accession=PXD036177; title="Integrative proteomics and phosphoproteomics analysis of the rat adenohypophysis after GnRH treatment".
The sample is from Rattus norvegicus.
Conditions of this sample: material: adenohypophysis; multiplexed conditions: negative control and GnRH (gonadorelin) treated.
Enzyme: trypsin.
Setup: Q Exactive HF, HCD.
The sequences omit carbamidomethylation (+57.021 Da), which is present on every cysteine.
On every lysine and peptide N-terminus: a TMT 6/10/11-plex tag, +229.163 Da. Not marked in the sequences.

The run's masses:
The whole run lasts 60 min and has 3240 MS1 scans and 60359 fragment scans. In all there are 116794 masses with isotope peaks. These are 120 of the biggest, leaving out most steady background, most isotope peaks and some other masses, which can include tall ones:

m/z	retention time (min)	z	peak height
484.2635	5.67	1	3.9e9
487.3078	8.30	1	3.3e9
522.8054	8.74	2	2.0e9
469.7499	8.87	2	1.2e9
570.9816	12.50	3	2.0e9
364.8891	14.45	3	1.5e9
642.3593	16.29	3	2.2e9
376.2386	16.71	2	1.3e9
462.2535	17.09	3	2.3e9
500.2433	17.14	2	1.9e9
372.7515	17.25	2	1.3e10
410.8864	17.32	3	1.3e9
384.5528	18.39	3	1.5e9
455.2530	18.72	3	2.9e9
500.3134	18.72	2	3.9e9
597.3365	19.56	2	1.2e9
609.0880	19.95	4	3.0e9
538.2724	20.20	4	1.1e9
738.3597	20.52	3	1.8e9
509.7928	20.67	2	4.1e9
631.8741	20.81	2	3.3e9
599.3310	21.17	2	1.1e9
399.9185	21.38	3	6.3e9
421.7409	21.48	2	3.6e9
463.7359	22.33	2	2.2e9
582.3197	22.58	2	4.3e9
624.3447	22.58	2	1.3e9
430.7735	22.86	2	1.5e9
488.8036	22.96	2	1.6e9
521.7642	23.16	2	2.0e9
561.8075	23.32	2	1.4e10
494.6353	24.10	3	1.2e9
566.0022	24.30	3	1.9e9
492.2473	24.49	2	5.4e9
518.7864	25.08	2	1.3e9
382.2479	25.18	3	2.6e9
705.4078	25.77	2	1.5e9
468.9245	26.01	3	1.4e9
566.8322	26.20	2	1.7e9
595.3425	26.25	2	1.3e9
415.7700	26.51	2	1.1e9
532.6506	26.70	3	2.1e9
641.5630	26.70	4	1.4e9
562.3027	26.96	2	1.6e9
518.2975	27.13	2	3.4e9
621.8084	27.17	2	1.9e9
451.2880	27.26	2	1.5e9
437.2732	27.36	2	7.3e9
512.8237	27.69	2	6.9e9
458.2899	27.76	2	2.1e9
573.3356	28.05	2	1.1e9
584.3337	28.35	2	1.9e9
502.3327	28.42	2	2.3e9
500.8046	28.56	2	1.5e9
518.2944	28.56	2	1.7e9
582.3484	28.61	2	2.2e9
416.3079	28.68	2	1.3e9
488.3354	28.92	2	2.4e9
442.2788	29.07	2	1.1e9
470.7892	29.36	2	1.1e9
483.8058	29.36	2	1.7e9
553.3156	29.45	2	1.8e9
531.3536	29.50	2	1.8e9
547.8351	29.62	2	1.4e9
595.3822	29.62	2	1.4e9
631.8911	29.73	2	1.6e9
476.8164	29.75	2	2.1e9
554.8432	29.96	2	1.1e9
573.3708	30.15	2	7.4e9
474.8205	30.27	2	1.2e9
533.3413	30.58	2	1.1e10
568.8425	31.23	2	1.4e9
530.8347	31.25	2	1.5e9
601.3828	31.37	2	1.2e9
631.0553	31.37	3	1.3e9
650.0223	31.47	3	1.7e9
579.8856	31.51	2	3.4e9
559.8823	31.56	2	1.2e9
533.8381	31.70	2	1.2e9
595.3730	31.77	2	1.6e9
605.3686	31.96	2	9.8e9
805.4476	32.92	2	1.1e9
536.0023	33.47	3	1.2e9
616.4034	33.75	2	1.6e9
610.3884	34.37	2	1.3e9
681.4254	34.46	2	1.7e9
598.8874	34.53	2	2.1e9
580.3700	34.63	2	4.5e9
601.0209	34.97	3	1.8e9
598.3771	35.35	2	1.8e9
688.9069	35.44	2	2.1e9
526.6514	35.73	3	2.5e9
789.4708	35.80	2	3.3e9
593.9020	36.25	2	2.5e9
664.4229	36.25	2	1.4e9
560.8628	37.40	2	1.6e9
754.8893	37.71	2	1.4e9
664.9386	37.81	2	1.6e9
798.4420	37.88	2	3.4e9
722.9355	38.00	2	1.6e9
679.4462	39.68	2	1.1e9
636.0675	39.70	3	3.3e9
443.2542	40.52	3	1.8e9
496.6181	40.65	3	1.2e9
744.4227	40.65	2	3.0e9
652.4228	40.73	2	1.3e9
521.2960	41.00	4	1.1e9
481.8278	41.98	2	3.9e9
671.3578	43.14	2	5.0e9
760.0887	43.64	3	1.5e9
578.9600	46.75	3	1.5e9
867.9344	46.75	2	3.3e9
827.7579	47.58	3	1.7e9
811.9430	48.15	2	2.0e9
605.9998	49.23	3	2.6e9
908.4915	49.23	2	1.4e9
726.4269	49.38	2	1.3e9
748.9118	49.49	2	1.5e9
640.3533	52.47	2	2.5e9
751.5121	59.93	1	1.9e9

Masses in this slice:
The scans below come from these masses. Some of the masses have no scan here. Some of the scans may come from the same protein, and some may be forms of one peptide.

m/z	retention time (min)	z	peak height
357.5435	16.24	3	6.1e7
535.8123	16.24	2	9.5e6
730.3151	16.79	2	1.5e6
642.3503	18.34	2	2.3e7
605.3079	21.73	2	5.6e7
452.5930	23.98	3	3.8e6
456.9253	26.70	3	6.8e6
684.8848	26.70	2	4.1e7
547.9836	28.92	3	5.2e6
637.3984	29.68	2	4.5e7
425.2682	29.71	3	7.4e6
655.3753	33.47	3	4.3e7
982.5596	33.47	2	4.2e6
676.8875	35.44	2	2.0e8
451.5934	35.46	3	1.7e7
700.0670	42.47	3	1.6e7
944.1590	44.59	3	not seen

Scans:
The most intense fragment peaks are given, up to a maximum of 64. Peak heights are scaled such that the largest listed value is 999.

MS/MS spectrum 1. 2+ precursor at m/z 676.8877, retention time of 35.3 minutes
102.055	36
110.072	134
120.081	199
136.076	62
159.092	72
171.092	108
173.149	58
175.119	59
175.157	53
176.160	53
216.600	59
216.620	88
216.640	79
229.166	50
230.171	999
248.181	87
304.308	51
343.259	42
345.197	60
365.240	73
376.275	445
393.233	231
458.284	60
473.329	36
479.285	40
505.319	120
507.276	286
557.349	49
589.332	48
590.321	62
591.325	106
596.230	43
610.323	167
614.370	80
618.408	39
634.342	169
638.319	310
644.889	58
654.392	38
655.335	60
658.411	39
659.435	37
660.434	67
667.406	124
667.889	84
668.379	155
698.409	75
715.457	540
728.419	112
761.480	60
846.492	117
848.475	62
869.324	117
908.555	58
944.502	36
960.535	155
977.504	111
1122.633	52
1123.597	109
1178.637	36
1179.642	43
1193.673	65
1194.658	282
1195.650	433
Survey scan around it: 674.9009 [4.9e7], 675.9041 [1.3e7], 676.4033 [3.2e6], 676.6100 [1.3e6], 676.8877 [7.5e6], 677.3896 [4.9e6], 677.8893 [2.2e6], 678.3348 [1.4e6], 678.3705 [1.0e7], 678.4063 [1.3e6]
Potential peptides: {"YNMPLEK": 0.99}
From: Murinoglobulin-1 (Mug1, Q03626)
Peak annotations: 376.275 (y1), 505.319 (y2), 618.408 (y3), 715.457 (y4), 846.492 (y5), 960.535 (y6), 393.233 (b1), 507.276 (b2), 638.319 (b3), 977.504 (b6), 365.240 (a1), 479.285 (a2), 610.323 (a3), 667.889 (prec-H2O++), 668.379 (prec-NH3++), 102.055 (imm. E), 136.076 (imm. Y), 230.171 (intact tag)

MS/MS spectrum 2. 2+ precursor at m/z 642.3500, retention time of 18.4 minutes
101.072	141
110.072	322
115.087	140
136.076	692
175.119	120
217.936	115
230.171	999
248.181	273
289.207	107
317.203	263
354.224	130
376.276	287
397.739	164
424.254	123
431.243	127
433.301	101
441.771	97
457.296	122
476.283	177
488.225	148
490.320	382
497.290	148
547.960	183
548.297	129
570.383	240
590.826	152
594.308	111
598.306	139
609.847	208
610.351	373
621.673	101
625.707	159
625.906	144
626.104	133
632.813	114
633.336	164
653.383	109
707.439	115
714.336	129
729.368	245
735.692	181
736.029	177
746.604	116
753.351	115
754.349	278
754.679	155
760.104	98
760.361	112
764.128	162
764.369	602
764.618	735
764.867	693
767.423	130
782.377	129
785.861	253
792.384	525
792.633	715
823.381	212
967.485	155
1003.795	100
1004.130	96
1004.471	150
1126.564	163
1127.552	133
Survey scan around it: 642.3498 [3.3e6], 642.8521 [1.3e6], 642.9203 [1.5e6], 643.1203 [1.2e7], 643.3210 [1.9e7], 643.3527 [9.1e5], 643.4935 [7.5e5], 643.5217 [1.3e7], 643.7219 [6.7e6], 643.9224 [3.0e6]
Potential peptides: no reliable match

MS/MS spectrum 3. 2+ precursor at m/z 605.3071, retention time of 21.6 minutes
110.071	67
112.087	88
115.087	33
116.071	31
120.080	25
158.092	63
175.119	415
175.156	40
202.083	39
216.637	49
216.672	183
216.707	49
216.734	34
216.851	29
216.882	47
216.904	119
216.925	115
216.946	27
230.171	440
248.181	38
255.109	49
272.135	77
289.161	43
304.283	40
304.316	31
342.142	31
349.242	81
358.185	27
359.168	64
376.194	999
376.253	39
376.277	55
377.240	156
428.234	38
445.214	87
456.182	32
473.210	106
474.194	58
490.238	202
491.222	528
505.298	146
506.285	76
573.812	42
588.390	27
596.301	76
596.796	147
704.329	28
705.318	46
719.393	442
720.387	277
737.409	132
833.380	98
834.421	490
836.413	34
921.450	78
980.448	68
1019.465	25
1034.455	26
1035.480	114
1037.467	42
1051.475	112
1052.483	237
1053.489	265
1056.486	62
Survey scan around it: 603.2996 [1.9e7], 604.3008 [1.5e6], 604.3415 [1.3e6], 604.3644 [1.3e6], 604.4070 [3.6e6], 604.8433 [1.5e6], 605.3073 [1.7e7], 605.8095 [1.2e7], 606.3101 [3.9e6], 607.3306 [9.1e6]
Potential peptides: {"FQVDN(deam)SNR": 0.99}
From: Murinoglobulin-1 (Mug1, Q03626)
Peak annotations: 175.119 (y1), 289.161 (y2), 376.194 (y3), 491.222 (y4), 705.318 (y6), 833.380 (y7), 377.240 (b1), 505.298 (b2), 719.393 (b4), 834.421 (b5), 921.450 (b6), 158.092 (y1-NH3), 272.135 (y2-NH3), 358.185 (y3-H2O), 359.168 (y3-NH3), 473.210 (y4-H2O), 474.194 (y4-NH3), 349.242 (a1), 596.301 (prec-H2O++), 596.796 (prec-NH3++), 202.083 (internal SN), 112.087 (imm. R-NH3), 120.080 (imm. F), 230.171 (intact tag)

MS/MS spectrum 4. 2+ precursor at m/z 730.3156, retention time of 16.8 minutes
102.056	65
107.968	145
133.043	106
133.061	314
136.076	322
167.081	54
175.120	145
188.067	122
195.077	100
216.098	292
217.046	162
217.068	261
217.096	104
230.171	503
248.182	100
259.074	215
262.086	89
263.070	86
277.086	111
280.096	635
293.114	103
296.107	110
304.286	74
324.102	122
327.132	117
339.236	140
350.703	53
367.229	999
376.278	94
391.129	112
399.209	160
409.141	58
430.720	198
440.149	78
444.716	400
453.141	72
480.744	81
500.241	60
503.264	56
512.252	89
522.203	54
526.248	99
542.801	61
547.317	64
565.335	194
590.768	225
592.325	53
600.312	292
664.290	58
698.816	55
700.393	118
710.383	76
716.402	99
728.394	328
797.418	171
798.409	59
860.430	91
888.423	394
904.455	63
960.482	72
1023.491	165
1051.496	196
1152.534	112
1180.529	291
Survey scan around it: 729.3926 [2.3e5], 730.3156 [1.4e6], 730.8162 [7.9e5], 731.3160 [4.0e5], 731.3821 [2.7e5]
Potential peptides: {"HPTYCYEM(ox)N": 0.99}
From: Murinoglobulin-1 (Mug1, Q03626)
Peak annotations: 133.061 (y1), 280.096 (y2), 409.141 (y3), 367.229 (b1), 565.335 (b3), 728.394 (b4), 888.423 (b5), 444.716 (b5++), 1051.496 (b6), 526.248 (b6++), 1180.529 (b7), 590.768 (b7++), 664.290 (b8++), 216.098 (y2-CH4SO), 262.086 (y2-H2O), 263.070 (y2-NH3), 391.129 (y3-H2O), 547.317 (b3-H2O), 710.383 (b4-H2O), 339.236 (a1), 860.430 (a5), 1023.491 (a6), 1152.534 (a7), 259.074 (internal EM(ox)-H2O), 277.086 (internal EM(ox)), 293.114 (internal YE), 296.107 (internal YC-CO), 324.102 (internal YC), 440.149 (internal YEM(ox)), 453.141 (internal CYE), 522.203 (internal PTYC), 102.056 (imm. E), 133.043 (imm. C(cam)), 136.076 (imm. Y), 230.171 (intact tag)

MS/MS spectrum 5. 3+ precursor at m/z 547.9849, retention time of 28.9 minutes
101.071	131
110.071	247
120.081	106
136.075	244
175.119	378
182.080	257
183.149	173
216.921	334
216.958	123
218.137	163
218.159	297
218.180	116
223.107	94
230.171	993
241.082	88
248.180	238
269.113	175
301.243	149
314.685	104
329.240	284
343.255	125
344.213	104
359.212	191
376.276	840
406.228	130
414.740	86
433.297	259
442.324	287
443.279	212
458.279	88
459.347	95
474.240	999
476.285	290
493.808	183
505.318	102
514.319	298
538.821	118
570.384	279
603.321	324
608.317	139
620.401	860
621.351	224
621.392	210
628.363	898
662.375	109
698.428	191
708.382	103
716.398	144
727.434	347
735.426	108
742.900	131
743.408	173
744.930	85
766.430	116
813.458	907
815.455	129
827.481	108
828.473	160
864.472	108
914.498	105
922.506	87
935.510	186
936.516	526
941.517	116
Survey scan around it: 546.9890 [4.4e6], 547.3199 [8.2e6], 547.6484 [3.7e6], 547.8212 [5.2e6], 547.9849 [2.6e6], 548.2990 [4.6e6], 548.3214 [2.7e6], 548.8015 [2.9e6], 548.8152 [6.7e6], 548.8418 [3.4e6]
Potential peptides: {"NVANVTPLTAQQR with an M+1 precursor": 0.99}
From: Myb-binding protein 1A (Mybbp1a, O35821)
Peak annotations: 175.119 (y1), 603.321 (y5), 716.398 (y6), 813.458 (y7), 914.498 (y8), 344.213 (b1), 443.279 (b2), 514.319 (b3), 628.363 (b4), 727.434 (b5), 828.473 (b6), 101.071 (imm. Q), 230.171 (intact tag)

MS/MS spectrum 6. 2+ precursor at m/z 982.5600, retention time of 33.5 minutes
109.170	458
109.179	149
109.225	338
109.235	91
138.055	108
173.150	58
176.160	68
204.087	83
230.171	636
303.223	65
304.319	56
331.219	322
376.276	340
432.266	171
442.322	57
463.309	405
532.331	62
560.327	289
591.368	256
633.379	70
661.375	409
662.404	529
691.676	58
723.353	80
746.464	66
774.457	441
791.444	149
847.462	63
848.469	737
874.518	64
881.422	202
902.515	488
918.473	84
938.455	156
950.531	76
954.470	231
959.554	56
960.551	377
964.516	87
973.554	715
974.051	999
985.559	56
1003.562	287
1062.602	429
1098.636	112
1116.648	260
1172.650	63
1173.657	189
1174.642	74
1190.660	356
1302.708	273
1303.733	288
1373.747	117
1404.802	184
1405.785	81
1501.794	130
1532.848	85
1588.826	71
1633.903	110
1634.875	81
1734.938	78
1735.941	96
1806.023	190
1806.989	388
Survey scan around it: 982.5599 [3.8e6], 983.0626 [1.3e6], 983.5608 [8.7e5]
Potential peptides: {"TTQTLQTLGEAQSK": 0.99}
From: Myb-binding protein 1A (Mybbp1a, O35821)
Peak annotations: 376.276 (y1), 463.309 (y2), 591.368 (y3), 662.404 (y4), 791.444 (y5), 848.469 (y6), 1062.602 (y8), 1190.660 (y9), 1303.733 (y10), 1404.802 (y11), 1532.848 (y12), 1633.903 (y13), 331.219 (b1), 432.266 (b2), 560.327 (b3), 661.375 (b4), 774.457 (b5), 902.515 (b6), 1003.562 (b7), 1116.648 (b8), 1173.657 (b9), 1302.708 (b10), 1373.747 (b11), 1501.794 (b12), 1588.826 (b13), 1172.650 (y9-H2O), 985.559 (b7-H2O), 1098.636 (b8-H2O), 303.223 (a1), 532.331 (a3), 633.379 (a4), 746.464 (a5), 874.518 (a6), 973.554 (prec-H2O++), 974.051 (prec-NH3++), 230.171 (intact tag)

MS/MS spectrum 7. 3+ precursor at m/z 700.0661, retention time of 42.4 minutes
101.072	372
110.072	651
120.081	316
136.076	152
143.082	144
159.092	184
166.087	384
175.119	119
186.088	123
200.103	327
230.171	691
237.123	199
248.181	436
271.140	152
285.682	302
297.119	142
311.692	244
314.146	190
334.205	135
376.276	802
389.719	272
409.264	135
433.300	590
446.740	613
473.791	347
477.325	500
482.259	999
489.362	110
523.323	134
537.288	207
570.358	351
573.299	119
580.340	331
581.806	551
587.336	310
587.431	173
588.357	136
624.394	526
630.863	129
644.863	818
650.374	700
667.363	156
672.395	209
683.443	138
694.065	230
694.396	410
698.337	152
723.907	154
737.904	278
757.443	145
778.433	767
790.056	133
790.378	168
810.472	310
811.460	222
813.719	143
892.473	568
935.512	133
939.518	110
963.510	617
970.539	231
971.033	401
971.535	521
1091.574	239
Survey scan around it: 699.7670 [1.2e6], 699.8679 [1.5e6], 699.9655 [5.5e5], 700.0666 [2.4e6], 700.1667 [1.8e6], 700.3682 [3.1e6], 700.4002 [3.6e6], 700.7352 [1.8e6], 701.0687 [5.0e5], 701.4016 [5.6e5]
Potential peptides: {"TKEEVNEWFTK": 0.99}
From: Ribosome assembly factor mrt4 (Mrto4, A6ITL7)
Peak annotations: 376.276 (y1), 477.325 (y2), 624.394 (y3), 810.472 (y4), 939.518 (y5), 409.264 (b3++), 473.791 (b4++), 523.323 (b5++), 580.340 (b6++), 644.863 (b7++), 737.904 (b8++), 694.065 (prec-H2O+++), 694.396 (prec-NH3+++), 120.081 (imm. F), 159.092 (imm. W), 230.171 (intact tag)

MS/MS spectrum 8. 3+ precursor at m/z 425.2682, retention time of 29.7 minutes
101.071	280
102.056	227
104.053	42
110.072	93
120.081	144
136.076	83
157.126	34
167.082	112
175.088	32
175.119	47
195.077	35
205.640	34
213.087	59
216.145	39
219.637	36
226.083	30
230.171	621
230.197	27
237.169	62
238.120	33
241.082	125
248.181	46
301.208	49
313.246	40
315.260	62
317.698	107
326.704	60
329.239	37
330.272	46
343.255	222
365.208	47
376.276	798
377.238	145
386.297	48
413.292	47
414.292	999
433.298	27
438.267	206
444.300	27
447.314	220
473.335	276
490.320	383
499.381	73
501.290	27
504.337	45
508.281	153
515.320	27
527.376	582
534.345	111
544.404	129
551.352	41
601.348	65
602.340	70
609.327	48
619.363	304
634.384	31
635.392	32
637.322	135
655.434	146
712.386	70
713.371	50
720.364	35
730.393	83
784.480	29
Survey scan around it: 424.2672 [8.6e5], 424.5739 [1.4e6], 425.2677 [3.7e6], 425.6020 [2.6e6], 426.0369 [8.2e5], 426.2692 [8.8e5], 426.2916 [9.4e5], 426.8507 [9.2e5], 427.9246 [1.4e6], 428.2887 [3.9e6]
Potential peptides: {"LALQENK": 0.99}
From: Myb-binding protein 1A (Mybbp1a, O35821)
Peak annotations: 376.276 (y1), 490.320 (y2), 619.363 (y3), 343.255 (b1), 414.292 (b2), 527.376 (b3), 655.434 (b4), 784.480 (b5), 601.348 (y3-H2O), 602.340 (y3-NH3), 730.393 (y4-NH3), 365.208 (y4-H2O++), 315.260 (a1), 386.297 (a2), 499.381 (a3), 101.071 (imm. Q), 102.056 (imm. E), 230.171 (intact tag)

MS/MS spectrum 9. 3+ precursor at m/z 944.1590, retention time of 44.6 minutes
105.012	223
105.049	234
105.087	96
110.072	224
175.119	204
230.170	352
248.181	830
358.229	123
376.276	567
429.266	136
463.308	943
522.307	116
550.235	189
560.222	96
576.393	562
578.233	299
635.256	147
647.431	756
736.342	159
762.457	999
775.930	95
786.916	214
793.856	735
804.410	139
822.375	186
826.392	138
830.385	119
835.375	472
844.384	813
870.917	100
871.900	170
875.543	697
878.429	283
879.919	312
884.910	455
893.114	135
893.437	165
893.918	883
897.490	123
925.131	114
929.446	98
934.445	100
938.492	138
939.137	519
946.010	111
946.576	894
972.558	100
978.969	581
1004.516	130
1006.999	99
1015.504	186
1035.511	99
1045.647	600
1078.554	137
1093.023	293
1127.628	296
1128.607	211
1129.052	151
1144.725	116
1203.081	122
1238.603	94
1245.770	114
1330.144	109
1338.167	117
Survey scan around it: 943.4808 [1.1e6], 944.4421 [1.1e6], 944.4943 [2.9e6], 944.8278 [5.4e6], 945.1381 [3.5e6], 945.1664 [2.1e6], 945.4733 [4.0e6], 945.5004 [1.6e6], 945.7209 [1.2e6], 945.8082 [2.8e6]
Potential peptides: {"QQNSHGGFSST(-h2o)QDTVVALDALSK": 0.25, "QQNSHGGFSSTQD(-h2o)TVVALDALSK": 0.15, "QQNSHGGFSSTQDT(-h2o)VVALDALSK": 0.10, "QQNS(-h2o)HGGFSSTQDTVVALDALSK": 0.10}
Too few site-determining ions to place the modification firmly.
From: Murinoglobulin-1 (Mug1, Q03626) (or a close relative), if the peptide is right
Peak annotations under the best match: 376.276 (y1), 463.308 (y2), 576.393 (y3), 647.431 (y4), 762.457 (y5), 875.543 (y6), 946.576 (y7), 1045.647 (y8), 1144.725 (y9), 1245.770 (y10), 358.229 (b1), 429.266 (y6-H2O++), 835.375 (b14-NH3++), 884.910 (b15-NH3++), 934.445 (b16-NH3++), 938.492 (prec-NH3+++), 110.072 (imm. H), 230.170 (intact tag)

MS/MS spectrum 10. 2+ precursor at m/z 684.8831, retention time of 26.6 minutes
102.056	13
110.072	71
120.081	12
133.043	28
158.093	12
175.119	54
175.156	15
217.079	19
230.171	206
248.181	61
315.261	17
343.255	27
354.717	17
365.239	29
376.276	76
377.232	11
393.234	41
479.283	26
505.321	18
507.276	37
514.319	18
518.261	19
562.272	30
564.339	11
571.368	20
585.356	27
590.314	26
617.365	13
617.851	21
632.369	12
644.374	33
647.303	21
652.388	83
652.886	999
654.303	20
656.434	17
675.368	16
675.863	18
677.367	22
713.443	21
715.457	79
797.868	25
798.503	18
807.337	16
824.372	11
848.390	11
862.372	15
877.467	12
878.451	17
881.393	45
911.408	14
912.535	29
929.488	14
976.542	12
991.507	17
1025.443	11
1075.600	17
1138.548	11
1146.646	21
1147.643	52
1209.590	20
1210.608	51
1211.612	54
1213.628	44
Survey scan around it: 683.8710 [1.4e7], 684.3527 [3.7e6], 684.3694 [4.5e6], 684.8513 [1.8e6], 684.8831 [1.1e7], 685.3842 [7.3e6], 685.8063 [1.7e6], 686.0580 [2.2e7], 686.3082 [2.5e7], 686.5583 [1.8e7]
Compared with scan 1, this peptide measures about 15.99 Da heavier. Shared peaks include that scan's b1, b2, y1, y2 and y4. Shifted by that mass: that scan's y6 to 976.542.
Potential peptides: {"YNM(ox)PLEK": 0.90}
From: Murinoglobulin-1 (Mug1, Q03626)
Peak annotations: 376.276 (y1), 505.321 (y2), 715.457 (y4), 976.542 (y6), 393.234 (b1), 507.276 (b2), 912.535 (y6-CH4SO), 590.314 (b3-CH4SO), 929.488 (b6-CH4SO), 365.239 (a1), 479.283 (a2), 652.886 (prec-CH4SO++), 102.056 (imm. E), 230.171 (intact tag)

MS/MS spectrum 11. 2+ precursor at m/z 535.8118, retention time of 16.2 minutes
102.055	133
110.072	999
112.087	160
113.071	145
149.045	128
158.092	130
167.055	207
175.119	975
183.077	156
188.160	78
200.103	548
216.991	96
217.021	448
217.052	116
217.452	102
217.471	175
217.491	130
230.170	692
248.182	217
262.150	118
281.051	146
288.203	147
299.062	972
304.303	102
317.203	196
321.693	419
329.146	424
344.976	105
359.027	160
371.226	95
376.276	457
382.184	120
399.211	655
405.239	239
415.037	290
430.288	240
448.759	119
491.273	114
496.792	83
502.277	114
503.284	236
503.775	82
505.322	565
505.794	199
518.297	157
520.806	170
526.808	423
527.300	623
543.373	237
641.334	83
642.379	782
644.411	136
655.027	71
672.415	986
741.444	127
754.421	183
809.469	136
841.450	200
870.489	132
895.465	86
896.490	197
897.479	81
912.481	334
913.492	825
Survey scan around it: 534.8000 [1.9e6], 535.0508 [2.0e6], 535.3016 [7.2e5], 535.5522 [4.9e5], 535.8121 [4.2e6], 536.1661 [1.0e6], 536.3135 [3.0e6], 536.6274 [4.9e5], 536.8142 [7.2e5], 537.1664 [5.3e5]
Potential peptides: {"SLLEHSR": 0.99}
From: Myb-binding protein 1A (Mybbp1a, O35821)
Peak annotations: 175.119 (y1), 262.150 (y2), 399.211 (y3), 641.334 (y5), 754.421 (y6), 317.203 (b1), 430.288 (b2), 543.373 (b3), 672.415 (b4), 809.469 (b5), 405.239 (b5++), 448.759 (b6++), 158.092 (y1-NH3), 382.184 (y3-NH3), 526.808 (prec-H2O++), 527.300 (prec-NH3++), 102.055 (imm. E), 110.072 (imm. H), 112.087 (imm. R-NH3), 230.170 (intact tag)

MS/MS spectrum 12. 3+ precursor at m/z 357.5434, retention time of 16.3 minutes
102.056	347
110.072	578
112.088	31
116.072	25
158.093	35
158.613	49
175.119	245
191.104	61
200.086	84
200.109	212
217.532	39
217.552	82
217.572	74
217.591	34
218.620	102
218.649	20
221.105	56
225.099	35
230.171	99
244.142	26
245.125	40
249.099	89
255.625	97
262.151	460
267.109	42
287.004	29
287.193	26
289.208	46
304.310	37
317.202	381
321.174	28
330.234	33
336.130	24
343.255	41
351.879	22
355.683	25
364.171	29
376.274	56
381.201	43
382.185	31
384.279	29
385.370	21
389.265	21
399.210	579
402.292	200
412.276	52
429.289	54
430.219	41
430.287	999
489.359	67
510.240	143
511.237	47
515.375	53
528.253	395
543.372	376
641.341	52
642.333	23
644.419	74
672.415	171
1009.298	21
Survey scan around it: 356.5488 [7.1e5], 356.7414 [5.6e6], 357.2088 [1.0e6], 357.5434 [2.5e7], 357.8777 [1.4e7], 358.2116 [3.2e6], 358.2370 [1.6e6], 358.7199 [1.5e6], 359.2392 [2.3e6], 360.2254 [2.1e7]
Same neutral mass as scan 11, at another charge and at about the same time. Shared peaks include that scan's b1, b2, b3, b4, y1, y2, y3 and y5.
Potential peptides: {"SLLEHSR": 0.99}
From: Myb-binding protein 1A (Mybbp1a, O35821)
Peak annotations: 175.119 (y1), 262.151 (y2), 399.210 (y3), 200.109 (y3++), 528.253 (y4), 641.341 (y5), 321.174 (y5++), 317.202 (b1), 430.287 (b2), 543.372 (b3), 672.415 (b4), 158.093 (y1-NH3), 244.142 (y2-H2O), 245.125 (y2-NH3), 381.201 (y3-H2O), 382.185 (y3-NH3), 191.104 (y3-H2O++), 510.240 (y4-H2O), 255.625 (y4-H2O++), 412.276 (b2-H2O), 289.208 (a1), 402.292 (a2), 515.375 (a3), 644.419 (a4), 225.099 (internal HS), 249.099 (internal EH-H2O), 267.109 (internal EH), 102.056 (imm. E), 110.072 (imm. H), 112.088 (imm. R-NH3), 230.171 (intact tag)

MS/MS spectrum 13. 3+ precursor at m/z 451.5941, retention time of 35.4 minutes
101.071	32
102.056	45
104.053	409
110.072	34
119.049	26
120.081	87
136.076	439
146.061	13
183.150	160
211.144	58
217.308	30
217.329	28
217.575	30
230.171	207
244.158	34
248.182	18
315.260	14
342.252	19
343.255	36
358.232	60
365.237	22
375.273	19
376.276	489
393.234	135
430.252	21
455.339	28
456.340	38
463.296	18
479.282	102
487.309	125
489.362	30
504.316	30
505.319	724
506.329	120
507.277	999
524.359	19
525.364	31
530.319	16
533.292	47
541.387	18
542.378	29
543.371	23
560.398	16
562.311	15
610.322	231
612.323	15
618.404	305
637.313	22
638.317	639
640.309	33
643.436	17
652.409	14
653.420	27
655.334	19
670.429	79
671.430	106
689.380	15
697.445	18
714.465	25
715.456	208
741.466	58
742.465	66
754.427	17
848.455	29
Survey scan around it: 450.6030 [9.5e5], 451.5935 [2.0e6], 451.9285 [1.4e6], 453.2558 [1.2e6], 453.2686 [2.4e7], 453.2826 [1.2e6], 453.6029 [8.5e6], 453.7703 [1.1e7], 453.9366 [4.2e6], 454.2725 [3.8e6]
Same neutral mass as scan 1, at another charge and at about the same time. Shared peaks include scan 1's b1, b2, b3, y1, y2, y3 and y4.
Potential peptides: {"YNMPLEK": 0.99}
From: Murinoglobulin-1 (Mug1, Q03626)
Peak annotations: 376.276 (y1), 505.319 (y2), 618.404 (y3), 715.456 (y4), 358.232 (y4++), 393.234 (b1), 507.277 (b2), 638.317 (b3), 848.455 (b5), 487.309 (y2-H2O), 244.158 (y2-H2O++), 697.445 (y4-H2O), 365.237 (a1), 479.282 (a2), 610.322 (a3), 183.150 (internal PL-CO), 211.144 (internal PL), 102.056 (imm. E), 104.053 (imm. M), 136.076 (imm. Y), 230.171 (intact tag)

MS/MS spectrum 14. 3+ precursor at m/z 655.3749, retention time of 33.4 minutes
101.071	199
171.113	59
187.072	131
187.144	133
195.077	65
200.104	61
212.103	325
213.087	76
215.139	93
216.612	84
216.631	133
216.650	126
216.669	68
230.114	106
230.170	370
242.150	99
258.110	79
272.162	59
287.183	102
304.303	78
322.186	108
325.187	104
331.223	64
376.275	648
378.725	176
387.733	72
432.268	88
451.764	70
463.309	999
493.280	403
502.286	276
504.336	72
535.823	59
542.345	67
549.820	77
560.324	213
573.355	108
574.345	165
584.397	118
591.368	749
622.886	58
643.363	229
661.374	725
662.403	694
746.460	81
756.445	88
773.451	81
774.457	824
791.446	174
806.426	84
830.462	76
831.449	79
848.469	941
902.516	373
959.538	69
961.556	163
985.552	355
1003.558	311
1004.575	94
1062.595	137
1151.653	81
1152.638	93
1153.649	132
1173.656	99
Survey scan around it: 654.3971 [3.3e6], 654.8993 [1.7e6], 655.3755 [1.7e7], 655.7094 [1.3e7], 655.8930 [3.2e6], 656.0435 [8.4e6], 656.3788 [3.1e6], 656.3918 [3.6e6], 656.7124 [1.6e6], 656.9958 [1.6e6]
Same neutral mass as scan 6, at another charge and at about the same time. Shared peaks include that scan's b9, y1, y2, y3, y4, y5, y6 and y8.
Potential peptides: {"TTQTLQTLGEAQSK": 0.99}
From: Myb-binding protein 1A (Mybbp1a, O35821)
Peak annotations: 376.275 (y1), 463.309 (y2), 591.368 (y3), 662.403 (y4), 791.446 (y5), 848.469 (y6), 961.556 (y7), 1062.595 (y8), 331.223 (b1), 432.268 (b2), 560.324 (b3), 661.374 (b4), 774.457 (b5), 902.516 (b6), 1003.558 (b7), 1173.656 (b9), 573.355 (y3-H2O), 574.345 (y3-NH3), 287.183 (y3-H2O++), 830.462 (y6-H2O), 831.449 (y6-NH3), 643.363 (b4-H2O), 756.445 (b5-H2O), 985.552 (b7-H2O), 746.460 (a5), 171.113 (internal LG), 187.072 (internal GE), 187.144 (internal TL-CO), 200.104 (internal AQ), 212.103 (internal TQ-H2O), 215.139 (internal TL), 230.114 (internal TQ), 242.150 (internal LQ), 258.110 (internal GEA), 272.162 (internal TLG), 101.071 (imm. Q), 230.170 (intact tag)

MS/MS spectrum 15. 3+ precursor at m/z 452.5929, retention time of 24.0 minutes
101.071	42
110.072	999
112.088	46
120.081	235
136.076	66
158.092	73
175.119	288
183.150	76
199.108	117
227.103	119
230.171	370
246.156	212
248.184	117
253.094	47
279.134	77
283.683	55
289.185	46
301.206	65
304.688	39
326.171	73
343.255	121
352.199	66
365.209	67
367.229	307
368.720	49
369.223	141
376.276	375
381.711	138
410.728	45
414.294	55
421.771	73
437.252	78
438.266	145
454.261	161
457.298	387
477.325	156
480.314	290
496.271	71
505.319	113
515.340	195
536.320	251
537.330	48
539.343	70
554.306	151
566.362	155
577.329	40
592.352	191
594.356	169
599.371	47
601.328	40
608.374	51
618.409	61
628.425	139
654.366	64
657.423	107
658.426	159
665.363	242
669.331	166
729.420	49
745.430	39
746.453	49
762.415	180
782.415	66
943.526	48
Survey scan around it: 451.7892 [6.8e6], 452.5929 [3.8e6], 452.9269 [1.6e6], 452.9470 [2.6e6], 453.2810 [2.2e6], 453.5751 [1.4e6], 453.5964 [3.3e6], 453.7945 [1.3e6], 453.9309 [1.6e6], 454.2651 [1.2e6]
Potential peptides: {"LNHPEVYVR": 0.99}
From: Serine/threonine-protein kinase SMG1 (Smg1, A0A8I6GK52)
Peak annotations: 175.119 (y1), 437.252 (y3), 536.320 (y4), 665.363 (y5), 762.415 (y6), 381.711 (y6++), 343.255 (b1), 457.298 (b2), 594.356 (b3), 410.728 (b5++), 158.092 (y1-NH3), 577.329 (b3-NH3), 566.362 (a3), 326.171 (internal PEV), 110.072 (imm. H), 112.088 (imm. R-NH3), 136.076 (imm. Y), 230.171 (intact tag)

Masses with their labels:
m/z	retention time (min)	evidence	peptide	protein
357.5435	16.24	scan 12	SLLEHSR	Mybbp1a
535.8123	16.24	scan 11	SLLEHSR	Mybbp1a
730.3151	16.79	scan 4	HPTYCYEM(ox)N	Mug1
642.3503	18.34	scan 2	not assigned	-
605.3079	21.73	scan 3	FQVDN(deam)SNR	Mug1
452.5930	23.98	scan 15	LNHPEVYVR	Smg1
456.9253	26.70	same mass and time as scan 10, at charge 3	YNM(ox)PLEK	Mug1
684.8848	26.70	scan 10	YNM(ox)PLEK	Mug1
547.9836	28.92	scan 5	NVANVTPLTAQQR with an M+1 precursor	Mybbp1a
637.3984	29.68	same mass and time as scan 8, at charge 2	LALQENK	Mybbp1a
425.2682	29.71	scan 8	LALQENK	Mybbp1a
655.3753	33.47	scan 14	TTQTLQTLGEAQSK	Mybbp1a
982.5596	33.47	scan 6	TTQTLQTLGEAQSK	Mybbp1a
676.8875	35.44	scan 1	YNMPLEK	Mug1
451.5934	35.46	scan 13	YNMPLEK	Mug1
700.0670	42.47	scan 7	TKEEVNEWFTK	Mrto4
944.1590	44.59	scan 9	QQNSHGGFSST(-h2o)QDTVVALDALSK (only a guess)	Mug1 (or a close relative), if the peptide is right

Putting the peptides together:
- Scans 1, 3, 4, 10 and 13: 3 peptides of Murinoglobulin-1 (Mug1, Q03626). These scans cover residues 685-693, 1303-1310 and 1343-1349 of its 1487 residues. Scan 9 may belong here too.
- Scans 5, 6, 8, 11, 12 and 14: 4 peptides of Myb-binding protein 1A (Mybbp1a, O35821). These scans cover residues 25-31, 272-278, 556-568 and 1062-1075 of its 1344 residues.